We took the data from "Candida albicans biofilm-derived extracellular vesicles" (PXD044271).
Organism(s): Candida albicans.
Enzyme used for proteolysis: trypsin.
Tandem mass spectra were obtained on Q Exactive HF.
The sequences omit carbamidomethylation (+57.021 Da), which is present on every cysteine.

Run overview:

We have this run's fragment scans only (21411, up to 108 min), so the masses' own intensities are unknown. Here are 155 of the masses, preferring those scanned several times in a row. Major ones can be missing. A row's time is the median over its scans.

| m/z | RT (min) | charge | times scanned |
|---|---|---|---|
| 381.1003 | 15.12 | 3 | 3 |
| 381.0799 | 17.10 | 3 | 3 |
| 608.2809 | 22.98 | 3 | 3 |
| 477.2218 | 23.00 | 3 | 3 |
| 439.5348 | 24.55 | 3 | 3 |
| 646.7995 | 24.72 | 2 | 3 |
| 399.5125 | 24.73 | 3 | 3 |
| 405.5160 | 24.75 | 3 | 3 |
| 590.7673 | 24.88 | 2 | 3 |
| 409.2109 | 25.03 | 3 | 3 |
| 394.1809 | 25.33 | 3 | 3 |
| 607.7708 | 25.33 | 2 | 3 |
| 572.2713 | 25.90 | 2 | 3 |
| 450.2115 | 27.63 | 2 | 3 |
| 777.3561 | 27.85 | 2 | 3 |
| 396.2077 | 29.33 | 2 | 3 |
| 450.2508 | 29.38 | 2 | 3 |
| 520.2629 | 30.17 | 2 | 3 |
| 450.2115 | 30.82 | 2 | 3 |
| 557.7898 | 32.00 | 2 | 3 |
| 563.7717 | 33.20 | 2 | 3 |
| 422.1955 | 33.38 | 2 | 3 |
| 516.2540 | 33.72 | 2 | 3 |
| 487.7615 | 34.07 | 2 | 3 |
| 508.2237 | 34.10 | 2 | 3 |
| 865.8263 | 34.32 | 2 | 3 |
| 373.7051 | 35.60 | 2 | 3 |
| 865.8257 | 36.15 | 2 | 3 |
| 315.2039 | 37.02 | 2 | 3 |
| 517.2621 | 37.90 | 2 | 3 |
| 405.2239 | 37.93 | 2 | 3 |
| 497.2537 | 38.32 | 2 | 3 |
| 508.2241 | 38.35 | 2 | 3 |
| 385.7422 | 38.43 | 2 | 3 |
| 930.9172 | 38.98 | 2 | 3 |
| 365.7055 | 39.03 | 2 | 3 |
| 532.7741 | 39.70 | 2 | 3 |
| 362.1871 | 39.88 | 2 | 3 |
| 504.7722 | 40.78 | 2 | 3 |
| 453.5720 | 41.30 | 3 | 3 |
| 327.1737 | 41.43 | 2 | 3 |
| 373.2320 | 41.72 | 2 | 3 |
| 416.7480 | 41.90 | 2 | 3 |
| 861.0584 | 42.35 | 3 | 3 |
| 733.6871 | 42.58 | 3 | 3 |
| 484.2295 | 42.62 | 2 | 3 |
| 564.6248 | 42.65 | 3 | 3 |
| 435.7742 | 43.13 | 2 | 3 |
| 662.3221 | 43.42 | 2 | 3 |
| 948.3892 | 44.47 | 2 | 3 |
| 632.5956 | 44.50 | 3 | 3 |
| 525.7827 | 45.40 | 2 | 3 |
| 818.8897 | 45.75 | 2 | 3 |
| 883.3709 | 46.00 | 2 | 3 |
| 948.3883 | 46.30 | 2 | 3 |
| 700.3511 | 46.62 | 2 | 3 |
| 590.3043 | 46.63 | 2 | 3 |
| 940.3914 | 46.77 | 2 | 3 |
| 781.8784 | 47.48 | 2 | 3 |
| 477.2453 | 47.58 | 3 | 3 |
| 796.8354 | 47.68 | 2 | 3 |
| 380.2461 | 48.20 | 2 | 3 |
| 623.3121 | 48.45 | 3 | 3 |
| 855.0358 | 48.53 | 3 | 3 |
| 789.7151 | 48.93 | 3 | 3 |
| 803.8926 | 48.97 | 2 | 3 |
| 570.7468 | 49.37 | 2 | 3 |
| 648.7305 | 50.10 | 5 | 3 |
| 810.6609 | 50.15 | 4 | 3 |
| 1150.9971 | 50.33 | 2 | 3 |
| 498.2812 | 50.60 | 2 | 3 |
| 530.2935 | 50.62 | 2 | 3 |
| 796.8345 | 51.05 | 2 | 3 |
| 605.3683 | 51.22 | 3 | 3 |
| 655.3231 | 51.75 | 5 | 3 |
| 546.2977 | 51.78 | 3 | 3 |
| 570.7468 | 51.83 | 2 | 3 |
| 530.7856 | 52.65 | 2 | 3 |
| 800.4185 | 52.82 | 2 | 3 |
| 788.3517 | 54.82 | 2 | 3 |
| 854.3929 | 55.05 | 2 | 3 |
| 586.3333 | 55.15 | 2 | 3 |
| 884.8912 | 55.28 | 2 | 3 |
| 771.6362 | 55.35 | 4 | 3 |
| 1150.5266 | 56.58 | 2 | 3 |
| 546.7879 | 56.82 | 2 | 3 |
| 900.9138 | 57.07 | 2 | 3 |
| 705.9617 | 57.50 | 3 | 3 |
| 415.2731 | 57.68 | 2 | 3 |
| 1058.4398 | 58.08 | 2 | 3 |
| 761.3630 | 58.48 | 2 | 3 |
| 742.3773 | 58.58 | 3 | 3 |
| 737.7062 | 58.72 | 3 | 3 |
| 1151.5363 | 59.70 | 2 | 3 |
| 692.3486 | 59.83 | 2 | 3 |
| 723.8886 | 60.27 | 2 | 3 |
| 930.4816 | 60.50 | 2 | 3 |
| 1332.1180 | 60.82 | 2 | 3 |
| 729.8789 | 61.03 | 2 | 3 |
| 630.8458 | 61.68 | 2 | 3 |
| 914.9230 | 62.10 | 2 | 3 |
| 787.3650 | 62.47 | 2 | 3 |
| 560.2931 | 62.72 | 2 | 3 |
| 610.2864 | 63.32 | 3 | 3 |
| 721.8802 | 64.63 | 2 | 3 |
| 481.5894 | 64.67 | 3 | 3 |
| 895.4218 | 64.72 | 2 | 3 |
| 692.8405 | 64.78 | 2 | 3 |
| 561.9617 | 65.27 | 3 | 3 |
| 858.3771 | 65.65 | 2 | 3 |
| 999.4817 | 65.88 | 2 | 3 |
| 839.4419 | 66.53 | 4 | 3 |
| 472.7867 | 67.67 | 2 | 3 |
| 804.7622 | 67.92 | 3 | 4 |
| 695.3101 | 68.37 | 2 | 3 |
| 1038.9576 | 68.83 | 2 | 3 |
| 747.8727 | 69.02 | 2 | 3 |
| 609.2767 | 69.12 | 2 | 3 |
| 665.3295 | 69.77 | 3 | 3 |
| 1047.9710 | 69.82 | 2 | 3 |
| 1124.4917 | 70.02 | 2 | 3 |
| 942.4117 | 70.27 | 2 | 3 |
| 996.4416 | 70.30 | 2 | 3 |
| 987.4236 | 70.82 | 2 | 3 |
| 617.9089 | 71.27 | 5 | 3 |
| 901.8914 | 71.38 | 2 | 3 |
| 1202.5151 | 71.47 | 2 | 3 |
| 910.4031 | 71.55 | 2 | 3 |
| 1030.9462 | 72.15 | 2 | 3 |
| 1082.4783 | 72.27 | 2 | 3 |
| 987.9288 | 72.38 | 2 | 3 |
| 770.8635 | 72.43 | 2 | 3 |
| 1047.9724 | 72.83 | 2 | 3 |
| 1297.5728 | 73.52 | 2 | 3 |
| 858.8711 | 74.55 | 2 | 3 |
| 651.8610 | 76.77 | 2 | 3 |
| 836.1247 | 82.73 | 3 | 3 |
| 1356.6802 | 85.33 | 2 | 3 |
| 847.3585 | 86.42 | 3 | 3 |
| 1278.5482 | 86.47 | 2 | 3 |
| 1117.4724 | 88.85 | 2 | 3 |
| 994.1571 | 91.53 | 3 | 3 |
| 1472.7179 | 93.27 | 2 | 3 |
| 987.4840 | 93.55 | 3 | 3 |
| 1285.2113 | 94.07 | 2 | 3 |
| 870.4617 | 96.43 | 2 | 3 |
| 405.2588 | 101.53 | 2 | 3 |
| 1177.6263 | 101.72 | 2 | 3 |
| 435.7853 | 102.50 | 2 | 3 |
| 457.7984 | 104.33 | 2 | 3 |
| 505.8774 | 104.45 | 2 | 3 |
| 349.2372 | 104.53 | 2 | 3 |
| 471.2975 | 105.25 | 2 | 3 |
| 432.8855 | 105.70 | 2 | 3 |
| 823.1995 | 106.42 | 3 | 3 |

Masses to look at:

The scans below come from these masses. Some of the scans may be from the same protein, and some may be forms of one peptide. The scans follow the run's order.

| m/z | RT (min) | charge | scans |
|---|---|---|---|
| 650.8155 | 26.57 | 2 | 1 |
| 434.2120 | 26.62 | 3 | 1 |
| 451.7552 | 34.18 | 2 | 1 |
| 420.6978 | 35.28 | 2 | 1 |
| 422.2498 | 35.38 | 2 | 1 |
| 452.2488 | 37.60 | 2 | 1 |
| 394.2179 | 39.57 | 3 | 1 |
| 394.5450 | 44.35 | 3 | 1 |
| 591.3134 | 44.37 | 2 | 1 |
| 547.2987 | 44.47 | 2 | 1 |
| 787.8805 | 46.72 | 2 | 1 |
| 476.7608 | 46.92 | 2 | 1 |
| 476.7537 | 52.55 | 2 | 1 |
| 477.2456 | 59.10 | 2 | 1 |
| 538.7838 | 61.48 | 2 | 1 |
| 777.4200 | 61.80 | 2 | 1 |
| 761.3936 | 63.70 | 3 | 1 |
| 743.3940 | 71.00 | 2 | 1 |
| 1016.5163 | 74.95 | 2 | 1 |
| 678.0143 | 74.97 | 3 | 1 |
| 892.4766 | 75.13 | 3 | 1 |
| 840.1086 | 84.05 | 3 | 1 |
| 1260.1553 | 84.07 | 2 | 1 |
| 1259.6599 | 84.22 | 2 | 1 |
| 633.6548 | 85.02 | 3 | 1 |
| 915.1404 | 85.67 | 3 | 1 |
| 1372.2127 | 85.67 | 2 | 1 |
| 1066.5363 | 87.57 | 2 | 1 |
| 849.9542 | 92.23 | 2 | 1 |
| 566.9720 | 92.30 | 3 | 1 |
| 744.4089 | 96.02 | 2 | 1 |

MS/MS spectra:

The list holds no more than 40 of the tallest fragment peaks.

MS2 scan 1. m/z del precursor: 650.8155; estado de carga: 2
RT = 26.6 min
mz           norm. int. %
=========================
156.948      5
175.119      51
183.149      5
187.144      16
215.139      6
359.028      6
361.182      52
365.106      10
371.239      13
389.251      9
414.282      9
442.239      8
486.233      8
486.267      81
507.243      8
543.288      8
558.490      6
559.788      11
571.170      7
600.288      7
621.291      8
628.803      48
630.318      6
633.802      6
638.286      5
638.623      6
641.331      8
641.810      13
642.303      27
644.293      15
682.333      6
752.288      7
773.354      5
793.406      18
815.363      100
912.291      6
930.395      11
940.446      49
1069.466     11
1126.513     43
Identified fragments: 175.119 y1; 361.182 y3; 815.363 y7; 930.395 y8; 600.288 y10(2+); 215.139 b2; 371.239 b3; 486.267 b4; 940.446 b8; 1126.513 b10; 1069.466 y9-NH3; 187.144 a2; 641.810 prec-H2O(2+); 642.303 prec-NH3(2+)
Candidate peptides:
#1 TLRDPQNDADR (prob. 99%)

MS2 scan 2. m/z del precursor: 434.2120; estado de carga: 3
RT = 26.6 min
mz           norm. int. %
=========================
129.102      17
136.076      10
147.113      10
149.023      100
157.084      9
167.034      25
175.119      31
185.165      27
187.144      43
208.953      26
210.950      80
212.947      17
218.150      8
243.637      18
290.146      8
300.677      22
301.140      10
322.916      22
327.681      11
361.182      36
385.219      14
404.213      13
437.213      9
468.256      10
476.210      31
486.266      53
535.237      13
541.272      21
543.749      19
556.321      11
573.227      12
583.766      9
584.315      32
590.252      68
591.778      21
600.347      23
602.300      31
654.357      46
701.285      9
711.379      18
Same neutral mass as scan 1, in a different charge state and at about the same time. Recurring here: that scan's b4, y1 and y3.
Identified fragments: 175.119 y1; 290.146 y2; 361.182 y3; 476.210 y4; 590.252 y5; 543.749 y9(2+); 486.266 b4; 243.637 b4(2+); 711.379 b6; 573.227 y5-NH3; 701.285 y6-NH3; 535.237 y9-NH3(2+); 591.778 y10-NH3(2+); 468.256 b4-H2O; 404.213 b7-H2O(2+); 187.144 a2; 385.219 int(LRD)
Candidate peptides:
#1 TLRDPQNDADR (prob. 99%)

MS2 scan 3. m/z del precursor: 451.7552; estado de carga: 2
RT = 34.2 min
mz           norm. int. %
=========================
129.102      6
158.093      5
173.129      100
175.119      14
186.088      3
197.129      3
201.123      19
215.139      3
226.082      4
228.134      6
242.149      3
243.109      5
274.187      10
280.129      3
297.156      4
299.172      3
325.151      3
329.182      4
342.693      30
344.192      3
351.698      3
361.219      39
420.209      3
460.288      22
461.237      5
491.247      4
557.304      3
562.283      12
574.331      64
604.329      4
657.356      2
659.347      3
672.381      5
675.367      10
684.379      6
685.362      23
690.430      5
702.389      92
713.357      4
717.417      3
Identified fragments: 175.119 y1; 274.187 y2; 361.219 y3; 460.288 y4; 574.331 y5; 702.389 y6; 351.698 y6(2+); 201.123 b2; 329.182 b3; 158.093 y1-NH3; 344.192 y3-NH3; 557.304 y5-NH3; 684.379 y6-H2O; 685.362 y6-NH3; 342.693 y6-H2O(2+); 173.129 a2; 242.149 int(LQ); 243.109 int(QN)
Candidate peptides:
#1 SLQNVSVR (prob. 99%)

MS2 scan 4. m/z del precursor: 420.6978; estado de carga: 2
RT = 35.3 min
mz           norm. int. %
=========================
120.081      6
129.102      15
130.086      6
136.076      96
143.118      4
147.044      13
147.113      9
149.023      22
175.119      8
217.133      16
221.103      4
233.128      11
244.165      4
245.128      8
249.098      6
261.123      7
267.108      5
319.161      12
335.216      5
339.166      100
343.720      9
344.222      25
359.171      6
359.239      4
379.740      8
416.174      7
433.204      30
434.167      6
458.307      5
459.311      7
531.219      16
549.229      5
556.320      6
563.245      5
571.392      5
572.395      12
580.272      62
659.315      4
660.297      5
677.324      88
Identified fragments: 147.113 y1; 319.161 y3; 433.204 y4; 580.272 y5; 677.324 y6; 339.166 y6(2+); 261.123 b2; 129.102 y1-H2O; 130.086 y1-NH3; 416.174 y4-NH3; 563.245 y5-NH3; 659.315 y6-H2O; 660.297 y6-NH3; 233.128 a2; 217.133 int(PF-CO); 245.128 int(PF); 359.171 int(PFN); 434.167 int(FNGD); 531.219 int(PFNGD); 120.081 imm(F); 136.076 imm(Y)
Candidate peptides:
#1 YPFNGDK (prob. 99%)

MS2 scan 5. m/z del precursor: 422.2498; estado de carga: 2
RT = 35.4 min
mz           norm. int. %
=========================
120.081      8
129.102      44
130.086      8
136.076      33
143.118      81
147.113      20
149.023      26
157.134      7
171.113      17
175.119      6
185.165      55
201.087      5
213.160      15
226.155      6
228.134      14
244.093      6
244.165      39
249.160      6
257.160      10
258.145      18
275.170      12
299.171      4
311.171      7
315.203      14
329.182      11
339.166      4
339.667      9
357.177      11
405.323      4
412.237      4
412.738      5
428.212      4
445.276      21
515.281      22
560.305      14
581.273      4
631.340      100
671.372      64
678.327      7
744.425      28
Identified fragments: 147.113 y1; 275.170 y2; 445.276 y4; 560.305 y5; 631.340 y6; 744.425 y7; 213.160 b2; 129.102 y1-H2O; 130.086 y1-NH3; 257.160 y2-H2O; 258.145 y2-NH3; 185.165 a2; 244.093 int(ADG); 299.171 int(GIQ); 357.177 int(LADG)
Candidate peptides:
#1 VLADGIQK (prob. 99%)

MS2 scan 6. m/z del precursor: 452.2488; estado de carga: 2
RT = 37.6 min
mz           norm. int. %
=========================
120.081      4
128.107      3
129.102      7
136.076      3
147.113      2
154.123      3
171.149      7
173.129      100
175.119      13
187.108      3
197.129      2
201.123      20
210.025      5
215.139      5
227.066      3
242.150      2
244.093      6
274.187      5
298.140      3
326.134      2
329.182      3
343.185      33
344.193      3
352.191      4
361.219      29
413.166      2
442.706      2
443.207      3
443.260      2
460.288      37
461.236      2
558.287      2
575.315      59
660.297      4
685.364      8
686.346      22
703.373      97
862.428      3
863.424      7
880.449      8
Identified fragments: 175.119 y1; 274.187 y2; 361.219 y3; 460.288 y4; 575.315 y5; 703.373 y6; 352.191 y6(2+); 201.123 b2; 329.182 b3; 344.193 y3-NH3; 443.260 y4-NH3; 558.287 y5-NH3; 685.364 y6-H2O; 686.346 y6-NH3; 343.185 y6-H2O(2+); 173.129 a2; 187.108 int(VS); 242.150 int(LQ); 244.093 int(QD)
Candidate peptides:
#1 SLQDVSVR (prob. 99%)

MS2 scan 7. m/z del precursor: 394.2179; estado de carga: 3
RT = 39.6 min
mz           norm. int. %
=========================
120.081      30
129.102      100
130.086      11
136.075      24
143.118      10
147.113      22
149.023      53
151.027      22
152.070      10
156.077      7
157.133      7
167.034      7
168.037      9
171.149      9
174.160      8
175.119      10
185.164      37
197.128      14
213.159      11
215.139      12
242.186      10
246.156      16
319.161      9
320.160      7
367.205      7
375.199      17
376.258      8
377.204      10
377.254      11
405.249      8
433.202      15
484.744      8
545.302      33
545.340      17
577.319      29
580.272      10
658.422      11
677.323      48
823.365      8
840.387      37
Against scan 4, the neutral mass is about 340.25 Da heavier. Shared peaks include that scan's y1, y3, y4, y5 and y6.
Identified fragments: 147.113 y1; 319.161 y3; 433.202 y4; 580.272 y5; 677.323 y6; 840.387 y7; 484.744 y8(2+); 213.159 b2; 129.102 y1-H2O; 130.086 y1-NH3; 823.365 y7-NH3; 185.164 a2; 405.249 int(LKY); 120.081 imm(F); 136.075 imm(Y)
Candidate peptides:
#1 VLKYPFNGDK (prob. 99%)

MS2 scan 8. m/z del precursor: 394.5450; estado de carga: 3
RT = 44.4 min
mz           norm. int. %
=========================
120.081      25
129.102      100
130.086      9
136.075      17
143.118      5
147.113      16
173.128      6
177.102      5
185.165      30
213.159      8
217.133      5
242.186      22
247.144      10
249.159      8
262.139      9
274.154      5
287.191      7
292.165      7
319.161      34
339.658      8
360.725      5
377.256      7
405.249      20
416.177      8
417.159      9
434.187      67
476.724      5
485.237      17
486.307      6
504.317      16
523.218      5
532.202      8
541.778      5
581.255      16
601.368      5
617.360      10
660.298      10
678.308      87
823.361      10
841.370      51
Against scan 7, the neutral mass is about 0.98 Da heavier. Recurring here: scan 7's b2, y1 and y3. Shifted by that mass, divided by the ion's charge: that scan's y4 to 434.187, y5 to 581.255, y6 to 678.308, y7 to 841.370, y8(2+) to 485.237.
Identified fragments: 147.113 y1; 262.139 y2; 319.161 y3; 434.187 y4; 581.255 y5; 678.308 y6; 339.658 y6(2+); 841.370 y7; 485.237 y8(2+); 541.778 y9(2+); 213.159 b2; 504.317 b4; 601.368 b5; 129.102 y1-H2O; 130.086 y1-NH3; 416.177 y4-H2O; 417.159 y4-NH3; 660.298 y6-H2O; 823.361 y7-H2O; 476.724 y8-NH3(2+); 486.307 b4-H2O; 185.165 a2; 242.186 int(LK); 292.165 int(KY); 405.249 int(LKY); 523.218 int(YPFN[+0.9840]); 532.202 int(PFN[+0.9840]GD); 120.081 imm(F); 136.075 imm(Y)
Candidate peptides:
#1 VLKYPFN[+0.9840]GDK (prob. 99%)

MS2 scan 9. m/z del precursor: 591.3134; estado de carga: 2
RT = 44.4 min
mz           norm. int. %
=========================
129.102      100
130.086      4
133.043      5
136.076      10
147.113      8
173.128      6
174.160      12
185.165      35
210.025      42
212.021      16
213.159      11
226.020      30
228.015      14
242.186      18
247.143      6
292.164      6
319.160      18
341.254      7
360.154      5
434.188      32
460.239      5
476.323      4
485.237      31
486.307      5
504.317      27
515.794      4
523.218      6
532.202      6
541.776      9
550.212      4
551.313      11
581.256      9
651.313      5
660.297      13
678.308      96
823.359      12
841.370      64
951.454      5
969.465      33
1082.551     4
The same neutral mass as scan 8, in a different charge state and at about the same time. The peaks in common include scan 8's y1, y3, y4, y5, y6, y7, y8(2+) and y9(2+).
Identified fragments: 147.113 y1; 319.160 y3; 434.188 y4; 581.256 y5; 678.308 y6; 841.370 y7; 969.465 y8; 485.237 y8(2+); 1082.551 y9; 541.776 y9(2+); 213.159 b2; 341.254 b3; 504.317 b4; 129.102 y1-H2O; 130.086 y1-NH3; 660.297 y6-H2O; 823.359 y7-H2O; 951.454 y8-H2O; 486.307 b4-H2O; 185.165 a2; 476.323 a4; 242.186 int(LK); 292.164 int(KY); 360.154 int(PFN[+0.9840]); 523.218 int(YPFN[+0.9840]); 532.202 int(PFN[+0.9840]GD); 136.076 imm(Y)
Candidate peptides:
#1 VLKYPFN[+0.9840]GDK (prob. 99%)

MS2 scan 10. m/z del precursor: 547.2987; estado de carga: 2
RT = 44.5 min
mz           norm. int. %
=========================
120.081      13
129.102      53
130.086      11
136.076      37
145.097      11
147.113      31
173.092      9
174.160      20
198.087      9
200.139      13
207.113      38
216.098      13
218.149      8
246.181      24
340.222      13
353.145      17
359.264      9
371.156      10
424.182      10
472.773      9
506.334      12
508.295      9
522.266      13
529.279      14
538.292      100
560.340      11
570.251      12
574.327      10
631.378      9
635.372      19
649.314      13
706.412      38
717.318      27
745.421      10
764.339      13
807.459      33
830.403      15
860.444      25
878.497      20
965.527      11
Identified fragments: 147.113 y1; 246.181 y2; 359.264 y3; 506.334 y4; 635.372 y5; 706.412 y6; 807.459 y7; 878.497 y8; 965.527 y9; 216.098 b2; 129.102 y1-H2O; 130.086 y1-NH3; 198.087 b2-H2O; 371.156 b4-NH3; 570.251 b6-H2O; 717.318 b7-H2O; 830.403 b8-H2O; 538.292 prec-H2O(2+); 145.097 int(AT-CO); 173.092 int(AT); 120.081 imm(F)
Candidate peptides:
#1 QSATAEFIVK (prob. 99%)

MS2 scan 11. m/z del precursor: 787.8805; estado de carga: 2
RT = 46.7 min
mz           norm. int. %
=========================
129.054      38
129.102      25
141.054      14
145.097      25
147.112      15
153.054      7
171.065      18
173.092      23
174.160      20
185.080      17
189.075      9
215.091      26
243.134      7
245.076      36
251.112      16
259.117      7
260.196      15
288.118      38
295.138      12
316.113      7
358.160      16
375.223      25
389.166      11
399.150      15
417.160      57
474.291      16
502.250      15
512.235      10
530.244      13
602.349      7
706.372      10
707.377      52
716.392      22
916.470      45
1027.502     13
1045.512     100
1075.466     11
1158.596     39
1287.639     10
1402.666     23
Identified fragments: 147.112 y1; 260.196 y2; 375.223 y3; 474.291 y4; 602.349 y5; 716.392 y6; 916.470 y8; 1045.512 y9; 1158.596 y10; 1287.639 y11; 1402.666 y12; 173.092 b2; 288.118 b3; 417.160 b4; 530.244 b5; 129.102 y1-H2O; 1027.502 y9-H2O; 399.150 b4-H2O; 512.235 b5-H2O; 145.097 a2; 389.166 a4; 502.250 a5; 243.134 int(EI); 245.076 int(DE); 316.113 int(ADE); 358.160 int(DEI)
Candidate peptides:
#1 TADEIEEANQVDIK (prob. 99%)

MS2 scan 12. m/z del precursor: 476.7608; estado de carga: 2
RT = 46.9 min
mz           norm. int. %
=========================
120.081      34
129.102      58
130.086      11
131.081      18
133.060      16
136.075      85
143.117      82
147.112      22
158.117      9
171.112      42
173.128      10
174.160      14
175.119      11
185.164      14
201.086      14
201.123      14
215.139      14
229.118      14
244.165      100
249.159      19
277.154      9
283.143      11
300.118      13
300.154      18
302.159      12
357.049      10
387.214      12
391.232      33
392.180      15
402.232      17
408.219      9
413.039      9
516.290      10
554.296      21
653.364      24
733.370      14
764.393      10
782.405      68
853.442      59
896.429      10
Identified fragments: 147.112 y1; 244.165 y2; 391.232 y3; 554.296 y4; 653.364 y5; 782.405 y6; 853.442 y7; 171.112 b2; 300.154 b3; 129.102 y1-H2O; 130.086 y1-NH3; 764.393 y6-H2O; 143.117 a2; 201.086 int(AE); 201.123 int(EV-CO); 229.118 int(EV); 392.180 int(EVY); 120.081 imm(F); 136.075 imm(Y)
Candidate peptides:
#1 VAEVYFPK (prob. 99%)

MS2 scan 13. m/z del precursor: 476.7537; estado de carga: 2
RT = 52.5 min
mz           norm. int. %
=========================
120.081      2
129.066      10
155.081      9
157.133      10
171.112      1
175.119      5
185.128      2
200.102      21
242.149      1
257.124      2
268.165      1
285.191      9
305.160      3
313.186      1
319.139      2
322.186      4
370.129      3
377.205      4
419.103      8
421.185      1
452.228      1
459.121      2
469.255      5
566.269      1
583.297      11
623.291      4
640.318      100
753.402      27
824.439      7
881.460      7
Identified fragments: 175.119 y1; 322.186 y2; 469.255 y3; 583.297 y4; 640.318 y5; 753.402 y6; 377.205 y6(2+); 824.439 y7; 881.460 y8; 129.066 b2; 200.102 b3; 313.186 b4; 305.160 y2-NH3; 452.228 y3-NH3; 566.269 y4-NH3; 623.291 y5-NH3; 285.191 a4; 157.133 int(AI-CO); 171.112 int(IG); 185.128 int(AI); 242.149 int(GAI); 319.139 int(GNF); 120.081 imm(F)
Candidate peptides:
#1 AGAIGNFFR (prob. 99%)

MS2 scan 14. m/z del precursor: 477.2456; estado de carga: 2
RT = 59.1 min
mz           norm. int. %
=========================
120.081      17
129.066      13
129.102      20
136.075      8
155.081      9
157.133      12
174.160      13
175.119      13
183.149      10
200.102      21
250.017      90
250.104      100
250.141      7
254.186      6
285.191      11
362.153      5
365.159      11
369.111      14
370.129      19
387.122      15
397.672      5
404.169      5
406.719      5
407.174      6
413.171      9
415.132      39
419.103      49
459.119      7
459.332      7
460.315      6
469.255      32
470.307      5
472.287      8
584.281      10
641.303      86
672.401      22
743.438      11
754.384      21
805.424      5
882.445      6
Relative to scan 13, the neutral mass is about 0.98 Da heavier. Shared peaks include scan 13's b2, b3, y1 and y3. Shifted by that mass: scan 13's y4 to 584.281, y5 to 641.303, y6 to 754.384, y8 to 882.445.
Identified fragments: 175.119 y1; 469.255 y3; 584.281 y4; 641.303 y5; 754.384 y6; 882.445 y8; 129.066 b2; 200.102 b3; 120.081 imm(F)
Candidate peptides:
#1 AGAIGN[+0.9840]FFR (prob. 99%)

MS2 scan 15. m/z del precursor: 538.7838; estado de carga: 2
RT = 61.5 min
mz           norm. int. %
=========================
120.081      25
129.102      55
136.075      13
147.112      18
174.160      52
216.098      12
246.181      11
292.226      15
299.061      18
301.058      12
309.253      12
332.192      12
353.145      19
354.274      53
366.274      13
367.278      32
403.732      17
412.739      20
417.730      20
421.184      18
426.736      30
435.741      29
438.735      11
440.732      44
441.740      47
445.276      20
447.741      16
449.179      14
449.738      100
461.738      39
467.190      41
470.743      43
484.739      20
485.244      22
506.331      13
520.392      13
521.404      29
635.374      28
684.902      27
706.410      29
Against scan 10, this peptide measures about 17.03 Da lighter. Shared peaks include scan 10's y1, y2, y4, y5 and y6.
Identified fragments: 147.112 y1; 246.181 y2; 506.331 y4; 635.374 y5; 706.410 y6; 129.102 y1-H2O; 353.145 b4-H2O; 120.081 imm(F)
Candidate peptides:
#1 [-17.0265]-QSATAEFIVK (prob. 90%)

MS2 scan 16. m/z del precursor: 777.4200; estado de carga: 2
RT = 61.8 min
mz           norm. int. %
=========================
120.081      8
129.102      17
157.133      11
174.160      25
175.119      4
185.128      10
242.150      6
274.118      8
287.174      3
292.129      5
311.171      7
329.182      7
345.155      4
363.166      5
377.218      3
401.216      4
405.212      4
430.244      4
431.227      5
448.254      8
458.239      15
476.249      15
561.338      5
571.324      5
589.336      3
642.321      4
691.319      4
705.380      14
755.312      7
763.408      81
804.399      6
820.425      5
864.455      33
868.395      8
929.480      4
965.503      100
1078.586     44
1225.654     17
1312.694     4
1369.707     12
Identified fragments: 175.119 y1; 763.408 y7; 864.455 y8; 965.503 y9; 1078.586 y10; 1225.654 y11; 1312.694 y12; 1369.707 y13; 185.128 b2; 242.150 b3; 329.182 b4; 476.249 b5; 589.336 b6; 311.171 b4-H2O; 458.239 b5-H2O; 571.324 b6-H2O; 157.133 a2; 448.254 a5; 561.338 a6; 274.118 int(GSF-H2O); 292.129 int(GSF); 405.212 int(LGSF); 120.081 imm(F)
Candidate peptides:
#1 ALGSFITTPGSAIYR (prob. 99%)

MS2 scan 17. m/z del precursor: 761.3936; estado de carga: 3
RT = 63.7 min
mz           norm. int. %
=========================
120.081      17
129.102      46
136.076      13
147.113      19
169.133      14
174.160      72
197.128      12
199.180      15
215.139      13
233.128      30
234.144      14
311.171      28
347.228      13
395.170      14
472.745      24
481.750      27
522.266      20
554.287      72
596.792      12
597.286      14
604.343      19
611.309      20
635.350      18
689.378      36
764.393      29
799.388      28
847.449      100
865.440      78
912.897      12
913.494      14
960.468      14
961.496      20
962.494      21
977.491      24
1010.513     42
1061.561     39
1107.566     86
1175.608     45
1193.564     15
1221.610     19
Identified fragments: 147.113 y1; 234.144 y2; 347.228 y3; 689.378 y6; 847.449 y8; 1010.513 y9; 1107.566 y10; 554.287 y10(2+); 1221.610 y11; 611.309 y11(2+); 522.266 b5; 635.350 b6; 764.393 b7; 865.440 b8; 962.494 b9; 481.750 b9(2+); 1061.561 b10; 1175.608 b11; 129.102 y1-H2O; 472.745 b9-H2O(2+); 169.133 int(PV-CO); 197.128 int(PV); 311.171 int(PVN); 136.076 imm(Y)
Candidate peptides:
#1 GDLVHLETPVNPYGTNLDISK (prob. 99%)

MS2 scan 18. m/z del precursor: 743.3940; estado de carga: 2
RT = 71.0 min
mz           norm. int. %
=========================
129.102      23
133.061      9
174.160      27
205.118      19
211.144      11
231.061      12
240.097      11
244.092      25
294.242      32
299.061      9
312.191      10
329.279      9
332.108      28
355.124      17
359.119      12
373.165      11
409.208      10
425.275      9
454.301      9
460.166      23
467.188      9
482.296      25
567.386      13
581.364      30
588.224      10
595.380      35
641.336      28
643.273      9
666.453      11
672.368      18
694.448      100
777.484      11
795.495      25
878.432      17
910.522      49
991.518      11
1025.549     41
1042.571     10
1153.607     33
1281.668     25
Identified fragments: 205.118 y2; 211.144 b2; 425.275 b4; 482.296 b5; 595.380 b6; 694.448 b7; 795.495 b8; 910.522 b9; 1025.549 b10; 1153.607 b11; 1281.668 b12; 777.484 b8-H2O; 454.301 a5; 567.386 a6; 666.453 a7; 231.061 int(DD); 244.092 int(DQ); 312.191 int(PLT); 332.108 int(TDD); 359.119 int(DDQ); 460.166 int(TDDQ); 581.364 int(PLTGLV)
Candidate peptides:
#1 IPLTGLVTDDQQVS (prob. 95%)

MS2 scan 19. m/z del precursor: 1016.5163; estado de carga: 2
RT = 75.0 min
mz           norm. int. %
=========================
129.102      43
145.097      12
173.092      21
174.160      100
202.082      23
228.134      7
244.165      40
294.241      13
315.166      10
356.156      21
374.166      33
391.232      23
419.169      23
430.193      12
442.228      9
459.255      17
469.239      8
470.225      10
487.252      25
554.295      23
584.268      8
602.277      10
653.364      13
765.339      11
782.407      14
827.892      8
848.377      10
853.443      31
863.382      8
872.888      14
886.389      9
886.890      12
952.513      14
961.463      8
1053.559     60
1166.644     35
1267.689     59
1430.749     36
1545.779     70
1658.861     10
Compared with scan 12, the neutral mass is about 1079.51 Da heavier. Recurring here: that scan's y2, y3, y4, y5, y6 and y7.
Identified fragments: 244.165 y2; 391.232 y3; 554.295 y4; 653.364 y5; 782.407 y6; 853.443 y7; 952.513 y8; 1053.559 y9; 1166.644 y10; 1267.689 y11; 1430.749 y12; 1545.779 y13; 1658.861 y14; 173.092 b2; 374.166 b4; 487.252 b5; 602.277 b6; 765.339 b7; 129.102 y1-H2O; 356.156 b4-H2O; 469.239 b5-H2O; 470.225 b5-NH3; 584.268 b6-H2O; 848.377 b8-H2O; 961.463 b9-H2O; 145.097 a2; 459.255 a5; 202.082 int(SN); 228.134 int(NI); 315.166 int(SNI); 430.193 int(SNID)
Candidate peptides:
#1 TASNIDYTITVAEVYFPK (prob. 99%)

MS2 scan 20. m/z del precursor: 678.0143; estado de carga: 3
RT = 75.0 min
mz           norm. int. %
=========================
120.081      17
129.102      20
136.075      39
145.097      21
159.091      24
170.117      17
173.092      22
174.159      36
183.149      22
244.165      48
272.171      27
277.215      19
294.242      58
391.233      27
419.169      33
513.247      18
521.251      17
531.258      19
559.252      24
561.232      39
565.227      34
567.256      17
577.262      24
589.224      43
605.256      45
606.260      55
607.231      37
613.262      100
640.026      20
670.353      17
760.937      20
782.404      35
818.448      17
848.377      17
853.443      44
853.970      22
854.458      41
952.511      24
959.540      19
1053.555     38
The same neutral mass as scan 19, at another charge and at about the same time. The peaks in common include scan 19's b2, y2, y3, y6, y7, y8 and y9.
Identified fragments: 244.165 y2; 391.233 y3; 782.404 y6; 853.443 y7; 952.511 y8; 1053.555 y9; 173.092 b2; 129.102 y1-H2O; 848.377 b8-H2O; 145.097 a2; 120.081 imm(F); 136.075 imm(Y)
Candidate peptides:
#1 TASNIDYTITVAEVYFPK (prob. 90%)

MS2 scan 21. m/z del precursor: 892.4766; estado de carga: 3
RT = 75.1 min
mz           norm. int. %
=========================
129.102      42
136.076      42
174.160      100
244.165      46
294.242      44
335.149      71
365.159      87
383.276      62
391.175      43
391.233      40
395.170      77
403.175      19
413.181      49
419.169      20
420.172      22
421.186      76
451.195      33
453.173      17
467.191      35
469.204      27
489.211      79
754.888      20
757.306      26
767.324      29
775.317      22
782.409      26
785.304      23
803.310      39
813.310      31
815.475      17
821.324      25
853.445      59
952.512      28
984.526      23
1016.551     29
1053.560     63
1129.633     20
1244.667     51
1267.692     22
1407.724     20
Identified fragments: 244.165 y2; 391.233 y3; 782.409 y6; 853.445 y7; 952.512 y8; 1053.560 y9; 1267.692 y11; 383.276 b3; 815.475 b7; 1016.551 b9; 1129.633 b10; 1244.667 b11; 1407.724 b12; 754.888 b13(2+); 129.102 y1-H2O; 136.076 imm(Y)
Candidate peptides:
#1 RLIPYTASNIDYTITVAEVYFPK picked at isotope +1 (prob. 99%)

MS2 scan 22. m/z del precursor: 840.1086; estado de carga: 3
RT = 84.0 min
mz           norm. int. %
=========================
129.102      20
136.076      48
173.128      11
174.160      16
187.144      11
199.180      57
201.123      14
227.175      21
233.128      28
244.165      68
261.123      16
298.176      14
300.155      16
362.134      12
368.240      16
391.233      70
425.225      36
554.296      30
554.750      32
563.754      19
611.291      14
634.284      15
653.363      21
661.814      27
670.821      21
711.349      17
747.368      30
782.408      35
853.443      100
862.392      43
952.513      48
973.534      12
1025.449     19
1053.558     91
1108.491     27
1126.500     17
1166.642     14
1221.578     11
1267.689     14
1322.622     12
Relative to scan 20, this peptide measures about 486.28 Da heavier. Shared peaks include scan 20's y2, y3, y6, y7, y8 and y9.
Identified fragments: 244.165 y2; 391.233 y3; 554.296 y4; 653.363 y5; 782.408 y6; 853.443 y7; 952.513 y8; 1053.558 y9; 1166.642 y10; 1267.689 y11; 227.175 b2; 973.534 b9; 129.102 y1-H2O; 199.180 a2; 173.128 int(TV-CO); 201.123 int(TV); 233.128 int(PY-CO); 261.123 int(PY); 300.155 int(VAE); 634.284 int(PYTASN); 136.076 imm(Y)
Candidate peptides:
#1 LIPYTASNIDYTITVAEVYFPK (prob. 99%)

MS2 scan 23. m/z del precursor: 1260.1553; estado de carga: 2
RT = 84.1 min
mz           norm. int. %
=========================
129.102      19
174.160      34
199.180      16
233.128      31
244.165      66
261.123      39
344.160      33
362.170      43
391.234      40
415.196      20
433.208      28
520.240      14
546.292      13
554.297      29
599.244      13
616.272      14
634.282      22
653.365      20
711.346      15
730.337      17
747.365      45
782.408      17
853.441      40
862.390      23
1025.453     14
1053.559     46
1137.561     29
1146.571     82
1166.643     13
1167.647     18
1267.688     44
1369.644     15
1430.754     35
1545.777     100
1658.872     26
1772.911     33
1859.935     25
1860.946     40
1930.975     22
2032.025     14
Identified fragments: 244.165 y2; 391.234 y3; 554.297 y4; 653.365 y5; 782.408 y6; 853.441 y7; 1053.559 y9; 1166.643 y10; 1267.688 y11; 1430.754 y12; 1545.777 y13; 1658.872 y14; 1772.911 y15; 1859.935 y16; 1930.975 y17; 2032.025 y18; 1146.571 y20(2+); 129.102 y1-H2O; 1137.561 y20-H2O(2+); 199.180 a2; 233.128 int(PY-CO); 261.123 int(PY); 344.160 int(PYT-H2O); 362.170 int(PYT); 433.208 int(PYTA); 520.240 int(PYTAS); 634.282 int(PYTASN); 1167.647 y10 M+1; 1860.946 y16 M+1
Candidate peptides:
#1 LIPYTASNIDYTITVAEVYFPK picked at isotope +1 (prob. 99%)

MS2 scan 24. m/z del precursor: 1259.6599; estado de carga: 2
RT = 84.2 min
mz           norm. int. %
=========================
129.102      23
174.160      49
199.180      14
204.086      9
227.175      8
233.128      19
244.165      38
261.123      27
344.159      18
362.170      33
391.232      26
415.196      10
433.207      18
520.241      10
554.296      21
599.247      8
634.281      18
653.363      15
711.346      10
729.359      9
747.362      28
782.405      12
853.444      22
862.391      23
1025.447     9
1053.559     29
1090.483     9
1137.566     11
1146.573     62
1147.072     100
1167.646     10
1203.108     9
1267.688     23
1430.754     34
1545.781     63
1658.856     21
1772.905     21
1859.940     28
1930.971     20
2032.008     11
The same neutral mass as scan 22, in a different charge state and at about the same time. The peaks in common include that scan's y2, y3, y4, y5, y6, y7, y9 and y11.
Identified fragments: 244.165 y2; 391.232 y3; 554.296 y4; 653.363 y5; 782.405 y6; 853.444 y7; 1053.559 y9; 1267.688 y11; 1430.754 y12; 1545.781 y13; 1658.856 y14; 1772.905 y15; 1859.940 y16; 1930.971 y17; 2032.008 y18; 1146.573 y20(2+); 1203.108 y21(2+); 227.175 b2; 129.102 y1-H2O; 1137.566 y20-H2O(2+); 199.180 a2; 233.128 int(PY-CO); 261.123 int(PY); 344.159 int(PYT-H2O); 362.170 int(PYT); 433.207 int(PYTA); 520.241 int(PYTAS); 634.281 int(PYTASN); 1147.072 y20(2+) M+1
Candidate peptides:
#1 LIPYTASNIDYTITVAEVYFPK (prob. 99%)

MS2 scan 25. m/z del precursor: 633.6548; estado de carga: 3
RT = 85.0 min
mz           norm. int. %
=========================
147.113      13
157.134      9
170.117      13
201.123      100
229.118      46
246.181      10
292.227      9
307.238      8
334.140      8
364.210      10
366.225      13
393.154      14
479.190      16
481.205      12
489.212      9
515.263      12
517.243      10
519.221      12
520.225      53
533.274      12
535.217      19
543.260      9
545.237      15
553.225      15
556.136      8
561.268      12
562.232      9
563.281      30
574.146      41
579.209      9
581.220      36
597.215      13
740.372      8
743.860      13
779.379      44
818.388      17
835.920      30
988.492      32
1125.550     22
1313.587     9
Identified fragments: 147.113 y1; 246.181 y2; 818.388 y8; 988.492 y10; 1125.550 y11; 563.281 y11(2+); 743.860 y14(2+); 779.379 y15(2+); 835.920 y16(2+); 229.118 b2; 201.123 a2; 334.140 int(ADF)
Candidate peptides:
#1 DLLADFVHGLGGDDDLVK (prob. 90%)

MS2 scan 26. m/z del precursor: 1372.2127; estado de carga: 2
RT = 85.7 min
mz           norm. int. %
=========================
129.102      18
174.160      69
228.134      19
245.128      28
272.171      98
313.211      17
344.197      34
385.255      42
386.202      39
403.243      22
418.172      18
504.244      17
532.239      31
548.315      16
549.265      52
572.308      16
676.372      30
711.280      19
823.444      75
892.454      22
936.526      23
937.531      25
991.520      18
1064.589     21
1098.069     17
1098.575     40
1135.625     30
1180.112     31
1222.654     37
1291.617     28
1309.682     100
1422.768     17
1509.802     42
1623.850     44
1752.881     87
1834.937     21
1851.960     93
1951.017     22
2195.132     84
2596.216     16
Identified fragments: 272.171 y2; 385.255 y3; 548.315 y4; 676.372 y5; 823.444 y6; 936.526 y7; 1064.589 y8; 1135.625 y9; 1222.654 y10; 1309.682 y11; 1422.768 y12; 1509.802 y13; 1623.850 y14; 1752.881 y15; 1851.960 y16; 1951.017 y17; 2195.132 y19; 1098.069 y19(2+); 386.202 b4; 549.265 b5; 892.454 b8; 991.520 b9; 1834.937 y16-NH3; 532.239 b5-NH3; 228.134 int(LN); 245.128 int(PF); 344.197 int(PFV); 572.308 int(PFVVE); 937.531 y7 M+1; 1098.575 y19(2+) M+1
Candidate peptides:
#1 SALNYPFVVENSISSAQIFQYLPR (prob. 99%)

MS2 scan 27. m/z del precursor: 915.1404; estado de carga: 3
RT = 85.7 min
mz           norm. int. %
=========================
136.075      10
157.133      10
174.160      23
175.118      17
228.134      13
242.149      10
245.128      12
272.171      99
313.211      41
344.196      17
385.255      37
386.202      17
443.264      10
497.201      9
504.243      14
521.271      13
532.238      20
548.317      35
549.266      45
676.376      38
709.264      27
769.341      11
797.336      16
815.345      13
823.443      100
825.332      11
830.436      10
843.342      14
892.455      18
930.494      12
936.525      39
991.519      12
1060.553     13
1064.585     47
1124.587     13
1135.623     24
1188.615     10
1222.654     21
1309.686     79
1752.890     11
The same neutral mass as scan 26, in a different charge state and at about the same time. The peaks in common include scan 26's y5, y6, y7, y8, y9, y10, y11 and y15.
Identified fragments: 175.118 y1; 272.171 y2; 385.255 y3; 548.317 y4; 676.376 y5; 823.443 y6; 936.525 y7; 1064.585 y8; 1135.623 y9; 1222.654 y10; 1309.686 y11; 1752.890 y15; 386.202 b4; 549.266 b5; 892.455 b8; 991.519 b9; 532.238 b5-NH3; 521.271 a5; 228.134 int(LN); 242.149 int(QI); 245.128 int(PF); 344.196 int(PFV); 443.264 int(PFVV); 136.075 imm(Y)
Candidate peptides:
#1 SALNYPFVVENSISSAQIFQYLPR (prob. 99%)

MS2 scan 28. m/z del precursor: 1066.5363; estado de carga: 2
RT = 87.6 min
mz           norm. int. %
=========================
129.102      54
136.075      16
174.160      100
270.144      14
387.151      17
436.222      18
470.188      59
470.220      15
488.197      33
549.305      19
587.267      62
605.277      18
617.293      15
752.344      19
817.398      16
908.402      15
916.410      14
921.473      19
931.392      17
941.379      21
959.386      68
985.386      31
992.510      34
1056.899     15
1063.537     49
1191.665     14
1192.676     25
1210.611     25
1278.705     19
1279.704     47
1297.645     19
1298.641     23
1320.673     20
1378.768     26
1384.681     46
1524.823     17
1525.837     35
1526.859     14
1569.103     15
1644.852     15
Identified fragments: 436.222 y4; 549.305 y5; 921.473 y9; 992.510 y10; 1063.537 y11; 1210.611 y12; 1297.645 y13; 1384.681 y14; 1644.852 y16; 1298.641 b13; 129.102 y1-H2O; 1320.673 y14-CH4SO; 270.144 b3-H2O; 470.220 b5-H2O; 617.293 b6-H2O; 817.398 b8-H2O
Candidate peptides:
#1 STVEAFLSSFAASADVLAM[+15.9949]AK (prob. 99%)

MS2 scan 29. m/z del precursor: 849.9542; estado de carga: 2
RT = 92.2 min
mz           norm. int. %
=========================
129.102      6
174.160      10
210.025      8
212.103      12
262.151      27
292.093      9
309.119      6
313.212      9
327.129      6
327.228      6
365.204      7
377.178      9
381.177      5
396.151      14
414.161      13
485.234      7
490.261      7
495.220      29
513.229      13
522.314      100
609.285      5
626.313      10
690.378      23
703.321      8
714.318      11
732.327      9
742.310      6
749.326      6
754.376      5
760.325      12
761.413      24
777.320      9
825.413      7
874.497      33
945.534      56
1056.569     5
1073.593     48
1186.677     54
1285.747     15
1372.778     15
Identified fragments: 262.151 y2; 377.178 y3; 490.261 y4; 690.378 y6; 761.413 y7; 874.497 y8; 945.534 y9; 1073.593 y10; 1186.677 y11; 1285.747 y12; 1372.778 y13; 212.103 b2; 327.129 b3; 414.161 b4; 513.229 b5; 626.313 b6; 754.376 b7; 825.413 b8; 1056.569 y10-NH3; 309.119 b3-H2O; 396.151 b4-H2O; 495.220 b5-H2O; 609.285 b6-NH3; 485.234 a5
Candidate peptides:
#1 NPDSVLQALASLIDSR (prob. 99%)

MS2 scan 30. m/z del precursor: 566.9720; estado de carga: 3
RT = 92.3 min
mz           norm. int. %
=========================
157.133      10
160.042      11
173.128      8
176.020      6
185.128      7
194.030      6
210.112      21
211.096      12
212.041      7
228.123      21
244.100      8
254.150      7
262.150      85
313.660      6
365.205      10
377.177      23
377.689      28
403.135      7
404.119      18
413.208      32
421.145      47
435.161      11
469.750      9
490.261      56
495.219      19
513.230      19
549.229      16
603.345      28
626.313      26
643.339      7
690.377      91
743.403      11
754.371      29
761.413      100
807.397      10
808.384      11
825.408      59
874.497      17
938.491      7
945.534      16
The same neutral mass as scan 29, at another charge and at about the same time. Shared peaks include that scan's b8, y2, y3, y4, y6, y7, y8 and y9.
Identified fragments: 262.150 y2; 377.177 y3; 490.261 y4; 603.345 y5; 690.377 y6; 761.413 y7; 874.497 y8; 945.534 y9; 513.230 b5; 626.313 b6; 754.371 b7; 825.408 b8; 938.491 b9; 743.403 y7-H2O; 495.219 b5-H2O; 807.397 b8-H2O; 808.384 b8-NH3; 157.133 int(AL-CO); 185.128 int(AL)
Candidate peptides:
#1 NPDSVLQALASLIDSR (prob. 98%)

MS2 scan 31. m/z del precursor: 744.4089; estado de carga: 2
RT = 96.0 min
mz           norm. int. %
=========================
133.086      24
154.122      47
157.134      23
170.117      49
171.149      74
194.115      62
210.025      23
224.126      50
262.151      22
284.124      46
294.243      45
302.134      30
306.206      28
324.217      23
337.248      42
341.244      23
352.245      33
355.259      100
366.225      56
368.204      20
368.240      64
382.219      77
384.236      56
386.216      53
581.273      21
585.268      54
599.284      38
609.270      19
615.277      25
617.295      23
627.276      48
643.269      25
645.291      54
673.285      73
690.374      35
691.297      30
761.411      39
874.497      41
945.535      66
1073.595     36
Relative to scan 29, the neutral mass is about 211.09 Da lighter. Shared peaks include scan 29's y2, y6, y7, y8, y9 and y10. Shifted by that mass: that scan's b5 to 302.134 (b3 here).
Identified fragments: 262.151 y2; 690.374 y6; 761.411 y7; 874.497 y8; 945.535 y9; 1073.595 y10; 302.134 b3; 284.124 b3-H2O
Candidate peptides:
#1 DSVLQALASLIDSR (prob. 99%)

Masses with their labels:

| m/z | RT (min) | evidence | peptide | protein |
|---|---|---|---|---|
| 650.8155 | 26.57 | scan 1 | TLRDPQNDADR | RIP1 |
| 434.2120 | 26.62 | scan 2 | TLRDPQNDADR | RIP1 |
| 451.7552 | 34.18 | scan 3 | SLQNVSVR | MSB2 |
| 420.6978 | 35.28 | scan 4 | YPFNGDK | MSB2 |
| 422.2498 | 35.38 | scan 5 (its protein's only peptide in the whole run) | VLADGIQK | ASR2 (rests on one peptide) |
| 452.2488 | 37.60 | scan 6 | SLQDVSVR | MSB2 (or a close relative) |
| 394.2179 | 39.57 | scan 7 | VLKYPFNGDK | MSB2 |
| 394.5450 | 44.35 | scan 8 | VLKYPFN[+0.9840]GDK | MSB2 |
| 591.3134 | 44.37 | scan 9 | VLKYPFN[+0.9840]GDK | MSB2 |
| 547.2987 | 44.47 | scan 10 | QSATAEFIVK | Cystathionine beta-lyase (A0A1D8PTV7) |
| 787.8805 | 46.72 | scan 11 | TADEIEEANQVDIK | RIP1 |
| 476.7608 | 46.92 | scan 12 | VAEVYFPK | MSB2 |
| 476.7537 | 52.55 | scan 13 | AGAIGNFFR | MSB2 |
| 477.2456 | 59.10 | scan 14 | AGAIGN[+0.9840]FFR | MSB2 |
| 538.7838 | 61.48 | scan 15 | [-17.0265]-QSATAEFIVK | Cystathionine beta-lyase (A0A1D8PTV7) |
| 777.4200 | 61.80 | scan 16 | ALGSFITTPGSAIYR | MSB2 |
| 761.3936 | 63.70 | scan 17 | GDLVHLETPVNPYGTNLDISK | Cystathionine beta-lyase (A0A1D8PTV7) |
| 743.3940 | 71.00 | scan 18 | IPLTGLVTDDQQVS | MSB2 |
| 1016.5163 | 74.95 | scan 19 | TASNIDYTITVAEVYFPK | MSB2 |
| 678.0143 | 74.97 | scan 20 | TASNIDYTITVAEVYFPK | MSB2 |
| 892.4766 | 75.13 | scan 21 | RLIPYTASNIDYTITVAEVYFPK picked at isotope +1 | MSB2 |
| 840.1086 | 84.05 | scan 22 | LIPYTASNIDYTITVAEVYFPK | MSB2 |
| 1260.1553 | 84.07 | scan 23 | LIPYTASNIDYTITVAEVYFPK picked at isotope +1 | MSB2 |
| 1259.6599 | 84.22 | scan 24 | LIPYTASNIDYTITVAEVYFPK | MSB2 |
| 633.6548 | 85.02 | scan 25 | DLLADFVHGLGGDDDLVK | Cystathionine beta-lyase (A0A1D8PTV7) |
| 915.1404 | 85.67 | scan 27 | SALNYPFVVENSISSAQIFQYLPR | MSB2 |
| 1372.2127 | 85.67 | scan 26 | SALNYPFVVENSISSAQIFQYLPR | MSB2 |
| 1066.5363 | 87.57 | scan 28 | STVEAFLSSFAASADVLAM[+15.9949]AK | RIP1 |
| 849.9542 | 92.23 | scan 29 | NPDSVLQALASLIDSR | MSB2 |
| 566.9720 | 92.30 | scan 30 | NPDSVLQALASLIDSR | MSB2 |
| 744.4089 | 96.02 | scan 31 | DSVLQALASLIDSR | MSB2 |

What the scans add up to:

- Scans 1, 2, 11 and 28: 3 peptides of Cytochrome b-c1 complex subunit Rieske, mitochondrial (RIP1, A0A1D8PJX3). These scans cover residues 70-90 and 119-143 of its 213 residues.
- Scans 3, 4, 6, 7, 8, 9, 12, 13, 14, 16, 18, 19, 20, 21, 22, 23, 24, 26, 27, 29, 30 and 31: 14 peptides of Msb2p (MSB2, A0A1D8PGF8). These scans cover residues 41-49, 1154-1218 and 1223-1267 of its 1409 residues. 1 of the peptides could also come from a close relative.
- Scans 10, 15, 17 and 25: 3 peptides of Cystathionine beta-lyase (CAALFM_CR09010CA, A0A1D8PTV7). These scans cover residues 136-156, 253-262 and 359-376 of its 383 residues.